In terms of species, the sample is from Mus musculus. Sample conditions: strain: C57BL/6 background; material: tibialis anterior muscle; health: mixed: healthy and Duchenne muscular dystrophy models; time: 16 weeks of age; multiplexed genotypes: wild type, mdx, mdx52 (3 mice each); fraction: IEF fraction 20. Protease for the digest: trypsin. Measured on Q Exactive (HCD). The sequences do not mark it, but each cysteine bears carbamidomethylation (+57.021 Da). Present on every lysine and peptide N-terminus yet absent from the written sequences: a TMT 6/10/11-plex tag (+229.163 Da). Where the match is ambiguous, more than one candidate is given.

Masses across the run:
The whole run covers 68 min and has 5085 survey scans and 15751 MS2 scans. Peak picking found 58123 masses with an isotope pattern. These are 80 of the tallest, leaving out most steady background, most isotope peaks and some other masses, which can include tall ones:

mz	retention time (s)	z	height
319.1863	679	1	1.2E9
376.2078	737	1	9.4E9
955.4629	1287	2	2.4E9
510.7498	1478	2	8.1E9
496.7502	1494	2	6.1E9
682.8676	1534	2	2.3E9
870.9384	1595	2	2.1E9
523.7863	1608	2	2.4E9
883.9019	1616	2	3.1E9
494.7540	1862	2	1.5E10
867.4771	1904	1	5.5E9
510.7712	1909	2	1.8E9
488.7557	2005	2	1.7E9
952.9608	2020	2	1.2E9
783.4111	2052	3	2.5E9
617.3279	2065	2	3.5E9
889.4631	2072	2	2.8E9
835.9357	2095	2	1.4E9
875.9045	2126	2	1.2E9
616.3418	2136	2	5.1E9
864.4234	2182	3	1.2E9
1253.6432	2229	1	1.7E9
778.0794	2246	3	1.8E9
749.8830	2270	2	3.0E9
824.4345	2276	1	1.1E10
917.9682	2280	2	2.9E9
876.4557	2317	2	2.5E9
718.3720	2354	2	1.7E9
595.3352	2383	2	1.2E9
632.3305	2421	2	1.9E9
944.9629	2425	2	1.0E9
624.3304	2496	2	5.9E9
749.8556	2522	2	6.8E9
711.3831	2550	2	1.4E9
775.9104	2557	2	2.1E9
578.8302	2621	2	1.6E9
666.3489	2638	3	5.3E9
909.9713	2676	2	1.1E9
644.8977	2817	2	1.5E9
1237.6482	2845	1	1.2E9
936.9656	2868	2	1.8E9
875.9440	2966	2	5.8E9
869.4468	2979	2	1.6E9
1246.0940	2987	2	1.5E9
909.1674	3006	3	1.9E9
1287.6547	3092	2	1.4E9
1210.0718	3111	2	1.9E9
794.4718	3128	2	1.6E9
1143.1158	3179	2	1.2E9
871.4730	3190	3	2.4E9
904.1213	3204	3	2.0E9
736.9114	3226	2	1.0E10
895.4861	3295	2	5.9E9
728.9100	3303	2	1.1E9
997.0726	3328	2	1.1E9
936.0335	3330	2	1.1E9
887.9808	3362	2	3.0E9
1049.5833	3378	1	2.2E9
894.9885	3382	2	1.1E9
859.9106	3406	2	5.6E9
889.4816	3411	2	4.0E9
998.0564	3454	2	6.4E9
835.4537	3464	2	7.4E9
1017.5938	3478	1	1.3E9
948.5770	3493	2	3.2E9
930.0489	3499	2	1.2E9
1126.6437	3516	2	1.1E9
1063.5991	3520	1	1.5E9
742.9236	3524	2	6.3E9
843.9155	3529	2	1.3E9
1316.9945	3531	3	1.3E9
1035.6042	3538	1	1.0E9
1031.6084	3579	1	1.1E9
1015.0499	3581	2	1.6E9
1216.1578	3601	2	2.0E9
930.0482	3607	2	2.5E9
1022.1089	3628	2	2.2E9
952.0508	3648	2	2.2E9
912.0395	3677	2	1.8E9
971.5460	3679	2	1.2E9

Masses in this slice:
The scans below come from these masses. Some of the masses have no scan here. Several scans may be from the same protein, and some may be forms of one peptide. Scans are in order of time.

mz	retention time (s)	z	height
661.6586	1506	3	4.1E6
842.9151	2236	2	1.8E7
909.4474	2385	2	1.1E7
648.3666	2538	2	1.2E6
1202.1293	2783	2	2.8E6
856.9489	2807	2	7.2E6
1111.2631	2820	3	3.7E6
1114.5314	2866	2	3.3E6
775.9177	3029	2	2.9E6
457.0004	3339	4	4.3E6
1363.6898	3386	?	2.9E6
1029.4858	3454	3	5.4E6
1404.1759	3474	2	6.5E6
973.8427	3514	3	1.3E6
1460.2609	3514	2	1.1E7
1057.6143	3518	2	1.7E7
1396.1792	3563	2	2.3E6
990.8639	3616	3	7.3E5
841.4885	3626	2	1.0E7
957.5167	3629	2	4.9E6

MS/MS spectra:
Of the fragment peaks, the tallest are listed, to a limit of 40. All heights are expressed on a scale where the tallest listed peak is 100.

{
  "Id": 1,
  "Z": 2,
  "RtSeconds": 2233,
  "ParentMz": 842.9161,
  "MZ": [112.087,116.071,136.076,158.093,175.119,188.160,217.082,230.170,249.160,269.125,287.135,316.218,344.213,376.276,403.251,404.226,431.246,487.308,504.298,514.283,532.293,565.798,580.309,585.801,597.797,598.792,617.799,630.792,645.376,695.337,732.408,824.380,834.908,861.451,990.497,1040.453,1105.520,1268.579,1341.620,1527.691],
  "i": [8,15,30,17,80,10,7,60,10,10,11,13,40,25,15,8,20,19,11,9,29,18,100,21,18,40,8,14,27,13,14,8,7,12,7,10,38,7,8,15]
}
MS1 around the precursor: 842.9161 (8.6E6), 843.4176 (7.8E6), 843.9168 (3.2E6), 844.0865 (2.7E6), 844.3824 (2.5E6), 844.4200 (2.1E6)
Assignment: NSTLSEEDYIER
Match probability: 0.99
Also possible: nothing close
From: BCL2/adenovirus E1B 19 kDa protein-interacting protein 3 (Bnip3, O55003)
Annotation:
immonium R-NH3	112.087
immonium Y	136.076
y1-NH3	158.093
y1	175.119
internal SE	217.082
cleaved tag	230.170
y2-NH3	287.135
a1	316.218
b1	344.213
a2	403.251
b2	431.246
a3	504.298
b3-H2O	514.283
b3	532.293
y4	580.309
b4	645.376
y5	695.337
b5	732.408
y6	824.380
b6	861.451
b7	990.497
y8	1040.453
b8	1105.520
b9	1268.579
y11	1341.620

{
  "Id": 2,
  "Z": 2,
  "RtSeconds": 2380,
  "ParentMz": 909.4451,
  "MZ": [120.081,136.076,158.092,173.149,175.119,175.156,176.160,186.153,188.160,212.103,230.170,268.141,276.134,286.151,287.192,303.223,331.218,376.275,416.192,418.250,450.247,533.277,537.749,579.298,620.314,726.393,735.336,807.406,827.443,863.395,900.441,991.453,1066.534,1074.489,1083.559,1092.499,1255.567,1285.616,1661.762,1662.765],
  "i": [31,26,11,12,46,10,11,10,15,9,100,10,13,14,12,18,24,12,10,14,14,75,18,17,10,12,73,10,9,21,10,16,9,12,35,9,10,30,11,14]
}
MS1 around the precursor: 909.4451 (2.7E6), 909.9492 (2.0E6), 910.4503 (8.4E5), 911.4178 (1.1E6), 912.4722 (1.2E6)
Assignment: TSDSDQQTYLFQR
Match probability: 0.99
Also possible: nothing close
From: Optineurin (Optn, Q8K3K8)
Annotation:
immonium F	120.081
immonium Y	136.076
y1-NH3	158.092
y1	175.119
cleaved tag	230.170
internal FQ	276.134
y2-NH3	286.151
a1	303.223
b1	331.218
b2	418.250
y3	450.247
b3	533.277
b4	620.314
y5	726.393
b5	735.336
y6	827.443
b6	863.395
precursor-H2O²⁺	900.441
b7	991.453
y8-NH3	1066.534
b8-H2O	1074.489
y8	1083.559
b8	1092.499
b9	1255.567
y10	1285.616

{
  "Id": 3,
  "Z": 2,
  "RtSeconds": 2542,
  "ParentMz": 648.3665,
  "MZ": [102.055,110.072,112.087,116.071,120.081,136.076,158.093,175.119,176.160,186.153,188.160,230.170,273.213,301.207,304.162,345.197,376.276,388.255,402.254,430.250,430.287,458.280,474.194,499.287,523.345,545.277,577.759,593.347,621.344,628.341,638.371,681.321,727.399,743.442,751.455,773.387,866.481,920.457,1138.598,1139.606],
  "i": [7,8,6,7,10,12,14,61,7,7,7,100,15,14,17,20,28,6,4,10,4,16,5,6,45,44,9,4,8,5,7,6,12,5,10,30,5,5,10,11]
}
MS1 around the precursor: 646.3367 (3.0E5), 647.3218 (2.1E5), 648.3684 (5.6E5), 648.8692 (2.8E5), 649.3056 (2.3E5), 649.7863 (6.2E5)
Assignment: AEDIDFK
Match probability: 0.99
Also possible: nothing close
From: GPI inositol-deacylase (Pgap1, Q3UUQ7)
Annotation:
immonium E	102.055
immonium F	120.081
cleaved tag	230.170
a1	273.213
b1	301.207
y1	376.276
a2	402.254
b2	430.250
y2	523.345
b3	545.277
y3-NH3	621.344
y3	638.371
y4	751.455
b5	773.387
y5	866.481
b6	920.457

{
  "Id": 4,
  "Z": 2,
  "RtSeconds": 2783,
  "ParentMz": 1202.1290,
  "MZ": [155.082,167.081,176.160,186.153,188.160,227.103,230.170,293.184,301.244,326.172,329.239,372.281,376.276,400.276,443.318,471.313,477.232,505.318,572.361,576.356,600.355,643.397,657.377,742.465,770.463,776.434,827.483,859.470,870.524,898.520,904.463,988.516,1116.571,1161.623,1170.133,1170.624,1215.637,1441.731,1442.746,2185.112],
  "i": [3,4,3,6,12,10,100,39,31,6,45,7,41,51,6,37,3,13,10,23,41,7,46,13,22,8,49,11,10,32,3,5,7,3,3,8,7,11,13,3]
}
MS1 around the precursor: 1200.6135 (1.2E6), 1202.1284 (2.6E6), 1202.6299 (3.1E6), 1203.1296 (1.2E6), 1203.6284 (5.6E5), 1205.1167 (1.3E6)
Assignment: VAAEGLGAPEVGAEM[+15.9949]AEAEK
Match probability: 0.99
Also possible: nothing close
From: EH domain-binding protein 1-like protein 1 (Ehbp1l1, Q99MS7)
Annotation:
internal PE	227.103
cleaved tag	230.170
a1	301.244
internal PEV	326.172
b1	329.239
a2	372.281
y1	376.276
b2	400.276
a3	443.318
b3	471.313
y2	505.318
a4	572.361
y3	576.356
b4	600.355
b5	657.377
a6	742.465
b6	770.463
y5	776.434
b7	827.483
y6-CH4SO	859.470
a8	870.524
b8	898.520
y7-CH4SO	988.516
y9-CH4SO	1116.571
precursor-CH4SO²⁺	1170.133
precursor-CH4SO²⁺ iso1	1170.624
y10-CH4SO	1215.637
y12-CH4SO	1441.731
y12-CH4SO iso1	1442.746

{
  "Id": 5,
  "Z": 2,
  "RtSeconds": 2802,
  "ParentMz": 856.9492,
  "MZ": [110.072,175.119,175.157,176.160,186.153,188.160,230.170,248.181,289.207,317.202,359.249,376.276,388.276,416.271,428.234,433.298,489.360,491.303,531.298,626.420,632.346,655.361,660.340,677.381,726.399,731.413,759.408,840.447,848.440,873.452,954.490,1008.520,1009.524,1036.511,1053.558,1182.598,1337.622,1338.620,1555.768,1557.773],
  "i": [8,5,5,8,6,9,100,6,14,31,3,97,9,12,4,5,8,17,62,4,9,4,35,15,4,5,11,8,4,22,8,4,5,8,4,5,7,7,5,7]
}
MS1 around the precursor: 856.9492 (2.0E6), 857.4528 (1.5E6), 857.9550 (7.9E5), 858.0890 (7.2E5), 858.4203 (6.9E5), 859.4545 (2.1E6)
Assignment: SVDEVNYWDK
Match probability: 0.99
Also possible: nothing close
From: 2-oxoisovalerate dehydrogenase subunit alpha, mitochondrial (Bckdha, P50136)
Annotation:
cleaved tag	230.170
a1	289.207
b1	317.202
y1-NH3	359.249
y1	376.276
a2	388.276
b2	416.271
y2	491.303
b3	531.298
a4	632.346
b4	660.340
y3	677.381
a5	731.413
b5	759.408
y4	840.447
precursor-NH3²⁺	848.440
b6	873.452
y5	954.490
a7	1008.520
a7 iso1	1009.524
b7	1036.511
y6	1053.558
y7	1182.598
b9	1337.622
b9 iso1	1338.620

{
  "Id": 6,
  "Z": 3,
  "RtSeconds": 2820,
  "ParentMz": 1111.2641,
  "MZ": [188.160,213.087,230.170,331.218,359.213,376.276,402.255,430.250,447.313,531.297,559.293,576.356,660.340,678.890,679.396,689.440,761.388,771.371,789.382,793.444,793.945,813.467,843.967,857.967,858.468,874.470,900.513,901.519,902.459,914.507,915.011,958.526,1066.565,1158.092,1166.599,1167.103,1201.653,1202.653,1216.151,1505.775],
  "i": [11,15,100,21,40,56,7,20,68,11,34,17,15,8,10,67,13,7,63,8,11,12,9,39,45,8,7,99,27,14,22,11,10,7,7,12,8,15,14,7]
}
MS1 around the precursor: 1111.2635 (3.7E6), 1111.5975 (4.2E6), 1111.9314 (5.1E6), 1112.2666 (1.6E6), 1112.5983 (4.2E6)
Assignment: EAETEIPKTQEISSEGSGVPDLEAK
Match probability: 0.99
Also possible: nothing close
From: EH domain-binding protein 1-like protein 1 (Ehbp1l1, Q99MS7)
Annotation:
internal PD	213.087
cleaved tag	230.170
a1	331.218
b1	359.213
y1	376.276
a2	402.255
b2	430.250
y2	447.313
a3	531.297
b3	559.293
y3	576.356
b4	660.340
b8²⁺	678.890
b8²⁺ iso1	679.396
y4	689.440
a5	761.388
b5-H2O	771.371
b5	789.382
b10²⁺	793.444
b10²⁺ iso1	793.945
internal PKTQE	813.467
b11²⁺	857.967
b11²⁺ iso1	858.468
a6	874.470
y6	901.519
b6	902.459
b12²⁺	914.507
b12²⁺ iso1	915.011
b18-NH3²⁺	1158.092
b18²⁺	1166.599
b18²⁺ iso1	1167.103
y10	1201.653

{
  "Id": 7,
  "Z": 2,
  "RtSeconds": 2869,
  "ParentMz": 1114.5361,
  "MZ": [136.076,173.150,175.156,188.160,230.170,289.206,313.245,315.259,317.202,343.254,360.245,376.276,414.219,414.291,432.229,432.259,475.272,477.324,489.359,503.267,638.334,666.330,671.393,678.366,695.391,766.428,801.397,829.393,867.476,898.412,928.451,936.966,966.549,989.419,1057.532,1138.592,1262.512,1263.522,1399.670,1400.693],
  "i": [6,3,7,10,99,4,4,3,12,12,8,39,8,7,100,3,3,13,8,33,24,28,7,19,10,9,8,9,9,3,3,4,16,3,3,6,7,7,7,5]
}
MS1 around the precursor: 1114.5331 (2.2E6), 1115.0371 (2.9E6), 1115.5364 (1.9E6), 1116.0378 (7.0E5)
Assignment: SDAYYCTGDVTAW[+31.9898]TK
Match probability: 0.90
Also possible: nothing close
From: Poly [ADP-ribose] polymerase (Parp1, Q921K2)
Annotation:
immonium Y	136.076
cleaved tag	230.170
a1	289.206
b1	317.202
y1	376.276
b2-H2O	414.219
b2	432.229
a3	475.272
y2	477.324
b3	503.267
a4	638.334
b4	666.330
y3-NH3	678.366
y3	695.391
y4	766.428
a5	801.397
b5	829.393
y5	867.476
y6	966.549
b6	989.419
y8	1138.592
b9	1262.512
b9 iso1	1263.522
y10	1399.670

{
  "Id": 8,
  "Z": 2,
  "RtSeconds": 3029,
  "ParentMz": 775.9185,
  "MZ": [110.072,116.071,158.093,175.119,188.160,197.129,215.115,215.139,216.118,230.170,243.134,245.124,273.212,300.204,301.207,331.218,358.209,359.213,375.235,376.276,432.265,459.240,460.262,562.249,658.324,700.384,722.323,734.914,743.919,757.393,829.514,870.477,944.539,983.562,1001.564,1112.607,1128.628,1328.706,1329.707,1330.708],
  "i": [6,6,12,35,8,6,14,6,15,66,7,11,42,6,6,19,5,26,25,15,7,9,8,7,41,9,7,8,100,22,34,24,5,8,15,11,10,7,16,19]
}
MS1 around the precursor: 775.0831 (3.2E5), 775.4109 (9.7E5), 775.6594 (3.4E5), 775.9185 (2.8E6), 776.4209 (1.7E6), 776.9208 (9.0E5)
Assignment: ETM[+15.9949]DVLLEISR
Match probability: 0.99
Also possible: nothing close
From: Mitotic-spindle organizing protein 1 (Mzt1, Q8BUR9)
Annotation:
y1-NH3	158.093
y1	175.119
cleaved tag	230.170
y2-NH3	245.124
a1	331.218
y3-NH3	358.209
b1	359.213
y3	375.235
a2	432.265
b2	460.262
b4-CH4SO	658.324
b4	722.323
precursor-CH4SO²⁺	743.919
b5-CH4SO	757.393
y7	829.514
b6-CH4SO	870.477
y8	944.539
b7-CH4SO	983.562
b8-CH4SO	1112.607
y10-CH4SO	1128.628

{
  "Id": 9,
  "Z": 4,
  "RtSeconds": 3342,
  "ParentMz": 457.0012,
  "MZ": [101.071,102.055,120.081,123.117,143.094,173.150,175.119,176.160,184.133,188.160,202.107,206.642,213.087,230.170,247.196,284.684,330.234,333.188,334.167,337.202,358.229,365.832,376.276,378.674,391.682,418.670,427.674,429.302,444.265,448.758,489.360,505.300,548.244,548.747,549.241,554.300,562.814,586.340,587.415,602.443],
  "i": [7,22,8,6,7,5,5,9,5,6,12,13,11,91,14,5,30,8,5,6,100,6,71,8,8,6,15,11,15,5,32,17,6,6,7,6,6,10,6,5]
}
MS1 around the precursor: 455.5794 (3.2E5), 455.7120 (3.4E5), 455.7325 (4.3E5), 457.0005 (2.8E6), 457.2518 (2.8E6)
Assignment: none found

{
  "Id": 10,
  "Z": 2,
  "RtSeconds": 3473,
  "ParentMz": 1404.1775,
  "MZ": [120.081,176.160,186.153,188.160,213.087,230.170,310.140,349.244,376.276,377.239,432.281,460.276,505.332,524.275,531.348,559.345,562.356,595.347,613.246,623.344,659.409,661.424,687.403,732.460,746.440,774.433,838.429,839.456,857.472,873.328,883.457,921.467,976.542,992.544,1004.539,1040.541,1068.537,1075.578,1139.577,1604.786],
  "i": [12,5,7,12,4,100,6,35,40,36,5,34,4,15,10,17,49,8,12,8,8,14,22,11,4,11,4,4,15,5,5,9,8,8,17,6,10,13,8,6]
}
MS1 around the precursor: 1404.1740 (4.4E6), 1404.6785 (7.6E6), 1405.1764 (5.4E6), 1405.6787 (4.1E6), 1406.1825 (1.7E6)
Assignment: FM[+15.9949]VQSM[+15.9949]FAPPDTSDMEAVWK
Match probability: 0.99
Also possible: nothing close
From: Vesicle-associated membrane protein-associated protein B (Vapb, Q9QY76)
Annotation:
immonium F	120.081
internal PD	213.087
cleaved tag	230.170
internal PPD	310.140
a1	349.244
y1	376.276
b1	377.239
b2-CH4SO	460.276
b2	524.275
b3-CH4SO	559.345
y2	562.356
a3	595.347
internal PPDTSD	613.246
b3	623.344
y3	661.424
b4-CH4SO	687.403
y4	732.460
b5-CH4SO	774.433
b5	838.429
b6-CH4SO	921.467
y6	992.544
b7-CH4SO	1068.537
b8-CH4SO	1139.577
y12	1604.786

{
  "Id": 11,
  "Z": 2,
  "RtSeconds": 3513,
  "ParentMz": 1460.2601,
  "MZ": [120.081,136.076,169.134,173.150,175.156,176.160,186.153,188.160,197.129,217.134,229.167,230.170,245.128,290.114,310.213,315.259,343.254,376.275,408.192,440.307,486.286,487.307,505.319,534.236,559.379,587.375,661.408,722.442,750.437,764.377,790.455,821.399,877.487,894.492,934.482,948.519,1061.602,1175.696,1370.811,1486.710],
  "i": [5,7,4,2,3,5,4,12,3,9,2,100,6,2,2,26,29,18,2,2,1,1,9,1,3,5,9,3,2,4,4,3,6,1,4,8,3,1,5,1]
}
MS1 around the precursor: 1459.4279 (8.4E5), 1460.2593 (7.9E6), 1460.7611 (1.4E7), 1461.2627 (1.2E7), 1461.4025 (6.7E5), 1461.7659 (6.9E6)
Assignment: IPFYGSYTEM[+15.9949]DPVIIASEGVEK
Match probability: 0.99
Also possible: nothing close
From: Signal recognition particle subunit SRP54 (Srp54, P14576)
Annotation:
immonium F	120.081
immonium Y	136.076
internal PV-CO	169.134
internal PV	197.129
internal PF-CO	217.134
cleaved tag	230.170
internal PF	245.128
internal PVI	310.213
a1	315.259
b1	343.254
y1	376.275
internal PFY	408.192
b2	440.307
y2-H2O	487.307
y2	505.319
a3	559.379
b3	587.375
y4	661.408
a4	722.442
b4	750.437
y5	790.455
y6	877.487
b6	894.492
y7	948.519
y8	1061.602
y11	1370.811

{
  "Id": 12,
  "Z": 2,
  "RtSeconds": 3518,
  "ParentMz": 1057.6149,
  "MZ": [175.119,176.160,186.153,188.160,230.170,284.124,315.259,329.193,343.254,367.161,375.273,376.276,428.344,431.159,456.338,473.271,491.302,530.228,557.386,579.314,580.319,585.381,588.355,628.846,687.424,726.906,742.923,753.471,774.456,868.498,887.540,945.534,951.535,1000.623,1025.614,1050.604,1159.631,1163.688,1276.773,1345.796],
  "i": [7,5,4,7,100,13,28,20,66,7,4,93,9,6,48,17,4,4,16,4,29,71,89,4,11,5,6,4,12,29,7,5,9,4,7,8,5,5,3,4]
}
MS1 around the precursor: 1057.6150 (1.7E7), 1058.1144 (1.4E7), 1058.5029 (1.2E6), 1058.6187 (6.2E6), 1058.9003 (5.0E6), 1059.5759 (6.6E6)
Assignment: LLEPADM[+15.9949]VLLSVPDK
Match probability: 0.99
Also possible: nothing close
From: EH domain-binding protein 1-like protein 1 (Ehbp1l1, Q99MS7)
Annotation:
cleaved tag	230.170
internal PAD	284.124
a1	315.259
b1	343.254
y1	376.276
a2	428.344
internal PADM[+15.9949]	431.159
b2	456.338
y2	491.302
internal PADM[+15.9949]V	530.228
a3	557.386
b3	585.381
y3	588.355
y4	687.424
b5	753.471
y5	774.456
b6	868.498
y6	887.540
b7-CH4SO	951.535
y7	1000.623
precursor-CH4SO²⁺	1025.614
b8-CH4SO	1050.604
b9-CH4SO	1163.688
b10-CH4SO	1276.773

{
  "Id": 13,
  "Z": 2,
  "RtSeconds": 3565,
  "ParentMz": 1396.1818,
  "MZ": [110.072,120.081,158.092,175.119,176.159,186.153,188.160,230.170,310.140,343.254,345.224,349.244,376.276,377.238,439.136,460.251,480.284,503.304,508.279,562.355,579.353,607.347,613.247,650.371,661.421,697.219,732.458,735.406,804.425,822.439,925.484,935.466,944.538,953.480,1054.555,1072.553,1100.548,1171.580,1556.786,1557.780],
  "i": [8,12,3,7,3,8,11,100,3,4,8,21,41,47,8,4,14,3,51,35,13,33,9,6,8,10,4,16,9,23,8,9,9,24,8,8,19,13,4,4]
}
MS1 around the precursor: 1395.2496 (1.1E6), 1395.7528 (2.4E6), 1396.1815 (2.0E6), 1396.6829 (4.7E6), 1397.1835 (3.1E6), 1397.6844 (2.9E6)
Compared with scan 10, the neutral mass is about 15.99 Da lighter. Recurring here: scan 10's b1, y1, y2, y3 and y4. Shifted by that mass: that scan's b2 to 508.279, b3 to 607.347, b5 to 822.439.
Assignment: FMVQSMFAPPDTSDM[+15.9949]EAVWK
Match probability: 0.99
Also possible: nothing close
From: Vesicle-associated membrane protein-associated protein B (Vapb, Q9QY76)
Annotation:
immonium F	120.081
cleaved tag	230.170
internal PPD	310.140
a1	349.244
y1	376.276
b1	377.238
a2	480.284
b2	508.279
y2	562.355
a3	579.353
b3	607.347
internal PPDTSD	613.247
y3	661.421
y4	732.458
b4	735.406
b5-H2O	804.425
b5	822.439
a6	925.484
b6-H2O	935.466
y6-CH4SO	944.538
b6	953.480
a7	1072.553
b7	1100.548
b8	1171.580
y12-CH4SO	1556.786
y12-CH4SO iso1	1557.780

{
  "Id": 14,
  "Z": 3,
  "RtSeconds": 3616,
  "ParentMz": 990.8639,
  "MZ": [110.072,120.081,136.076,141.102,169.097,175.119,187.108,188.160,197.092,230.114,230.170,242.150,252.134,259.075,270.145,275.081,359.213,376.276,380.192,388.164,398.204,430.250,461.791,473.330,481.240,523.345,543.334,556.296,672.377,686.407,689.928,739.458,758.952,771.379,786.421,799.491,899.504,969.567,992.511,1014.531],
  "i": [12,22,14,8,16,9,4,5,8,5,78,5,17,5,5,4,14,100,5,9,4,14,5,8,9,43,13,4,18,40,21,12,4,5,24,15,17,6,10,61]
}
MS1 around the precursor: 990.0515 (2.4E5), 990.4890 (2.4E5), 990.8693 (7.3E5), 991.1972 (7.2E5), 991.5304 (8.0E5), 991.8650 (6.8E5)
Assignment: EALENIDPATQM[+15.9949]LILNCIYFK
Match probability: 0.99
Also possible: nothing close
From: Heparin cofactor 2 (Serpind1, P49182)
Annotation:
immonium F	120.081
immonium Y	136.076
internal PA-CO	141.102
internal PA	169.097
internal TQ	230.114
cleaved tag	230.170
internal PAT-H2O	252.134
internal PAT	270.145
internal NC	275.081
b1	359.213
y1	376.276
internal LNC	388.164
internal PATQ	398.204
b2	430.250
y2	523.345
b3	543.334
b4	672.377
y3	686.407
b5	786.421
y4	799.491
b6	899.504
b7	1014.531

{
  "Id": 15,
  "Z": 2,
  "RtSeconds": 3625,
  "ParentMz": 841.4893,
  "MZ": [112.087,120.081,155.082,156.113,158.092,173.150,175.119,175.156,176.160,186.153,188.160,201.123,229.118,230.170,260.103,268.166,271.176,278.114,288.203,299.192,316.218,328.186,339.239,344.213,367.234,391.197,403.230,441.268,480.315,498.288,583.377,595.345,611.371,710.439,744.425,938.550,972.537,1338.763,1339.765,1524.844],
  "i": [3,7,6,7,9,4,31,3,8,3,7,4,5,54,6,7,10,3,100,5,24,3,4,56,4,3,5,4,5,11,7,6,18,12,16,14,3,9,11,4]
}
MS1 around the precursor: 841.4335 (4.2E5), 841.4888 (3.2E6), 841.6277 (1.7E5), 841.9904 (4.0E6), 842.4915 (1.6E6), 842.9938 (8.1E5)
Assignment: NPGLVLDIVEDLR
Match probability: 0.99
Also possible: nothing close
From: Deoxyhypusine synthase (Dhps, Q3TXU5)
Annotation:
immonium R-NH3	112.087
internal PG	155.082
y1-NH3	158.092
y1	175.119
internal LD-CO	201.123
internal LD	229.118
cleaved tag	230.170
internal PGL	268.166
y2-NH3	271.176
y2	288.203
a1	316.218
internal VLD	328.186
b1	344.213
internal PGLV	367.234
y3	403.230
b2	441.268
internal PGLVL	480.315
b3	498.288
a4	583.377
internal PGLVLD	595.345
b4	611.371
b5	710.439
y6	744.425
b7	938.550
y8	972.537
y12	1338.763
y12 iso1	1339.765

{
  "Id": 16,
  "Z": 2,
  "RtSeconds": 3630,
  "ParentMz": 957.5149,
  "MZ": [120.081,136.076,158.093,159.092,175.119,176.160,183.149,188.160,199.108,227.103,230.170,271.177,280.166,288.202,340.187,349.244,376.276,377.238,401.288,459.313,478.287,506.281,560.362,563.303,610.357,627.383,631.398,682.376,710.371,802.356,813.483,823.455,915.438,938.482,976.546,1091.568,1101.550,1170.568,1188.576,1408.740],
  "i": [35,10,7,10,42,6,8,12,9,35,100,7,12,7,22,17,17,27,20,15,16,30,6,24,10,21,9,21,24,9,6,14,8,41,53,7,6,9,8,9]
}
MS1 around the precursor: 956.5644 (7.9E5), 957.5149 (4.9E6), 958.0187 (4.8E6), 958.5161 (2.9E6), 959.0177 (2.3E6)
Assignment: FEGFLDYSVPEILR
Match probability: 0.99
Also possible: nothing close
From: ATP-dependent RNA helicase DHX29 (Dhx29, Q6PGC1)
Annotation:
immonium F	120.081
immonium Y	136.076
y1-NH3	158.093
y1	175.119
internal PE-CO	199.108
internal PE	227.103
cleaved tag	230.170
y2-NH3	271.177
y2	288.202
internal PEI	340.187
a1	349.244
b1	377.238
y3	401.288
a2	478.287
b2	506.281
b3	563.303
y5-NH3	610.357
y5	627.383
a4	682.376
b4	710.371
y7	813.483
b5	823.455
b6	938.482
y8	976.546
y9	1091.568
b7	1101.550
b8-H2O	1170.568
b8	1188.576
y12	1408.740

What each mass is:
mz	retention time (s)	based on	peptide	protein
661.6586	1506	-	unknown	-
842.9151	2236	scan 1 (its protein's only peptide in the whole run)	NSTLSEEDYIER	Bnip3 (rests on one peptide)
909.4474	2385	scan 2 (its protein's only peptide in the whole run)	TSDSDQQTYLFQR	Optn (rests on one peptide)
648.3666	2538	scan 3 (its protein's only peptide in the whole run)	AEDIDFK	Pgap1 (rests on one peptide)
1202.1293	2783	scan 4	VAAEGLGAPEVGAEM[+15.9949]AEAEK	Ehbp1l1
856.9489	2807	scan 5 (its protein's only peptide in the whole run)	SVDEVNYWDK	Bckdha (rests on one peptide)
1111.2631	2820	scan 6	EAETEIPKTQEISSEGSGVPDLEAK	Ehbp1l1
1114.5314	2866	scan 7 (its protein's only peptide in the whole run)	SDAYYCTGDVTAW[+31.9898]TK	Parp1 (rests on one peptide)
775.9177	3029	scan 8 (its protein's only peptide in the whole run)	ETM[+15.9949]DVLLEISR	Mzt1 (rests on one peptide)
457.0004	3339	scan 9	unknown	-
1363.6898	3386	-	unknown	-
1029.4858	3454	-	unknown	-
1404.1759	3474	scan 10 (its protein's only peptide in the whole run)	FM[+15.9949]VQSM[+15.9949]FAPPDTSDMEAVWK	Vapb (rests on one peptide)
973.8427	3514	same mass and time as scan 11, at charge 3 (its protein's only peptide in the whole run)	IPFYGSYTEM[+15.9949]DPVIIASEGVEK	Srp54 (rests on one peptide)
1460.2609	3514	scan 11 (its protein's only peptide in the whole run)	IPFYGSYTEM[+15.9949]DPVIIASEGVEK	Srp54 (rests on one peptide)
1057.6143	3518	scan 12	LLEPADM[+15.9949]VLLSVPDK	Ehbp1l1
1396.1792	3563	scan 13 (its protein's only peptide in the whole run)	FMVQSMFAPPDTSDM[+15.9949]EAVWK	Vapb (rests on one peptide)
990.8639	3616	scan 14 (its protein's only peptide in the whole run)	EALENIDPATQM[+15.9949]LILNCIYFK	Serpind1 (rests on one peptide)
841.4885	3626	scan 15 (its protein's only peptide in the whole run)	NPGLVLDIVEDLR	Dhps (rests on one peptide)
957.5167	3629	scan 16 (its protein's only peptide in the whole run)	FEGFLDYSVPEILR	Dhx29 (rests on one peptide)

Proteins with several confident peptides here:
- Scans 4, 6 and 12: 3 peptides of EH domain-binding protein 1-like protein 1 (Ehbp1l1, Q99MS7). These scans cover residues 710-729, 923-947 and 1287-1301 of its 1716 residues.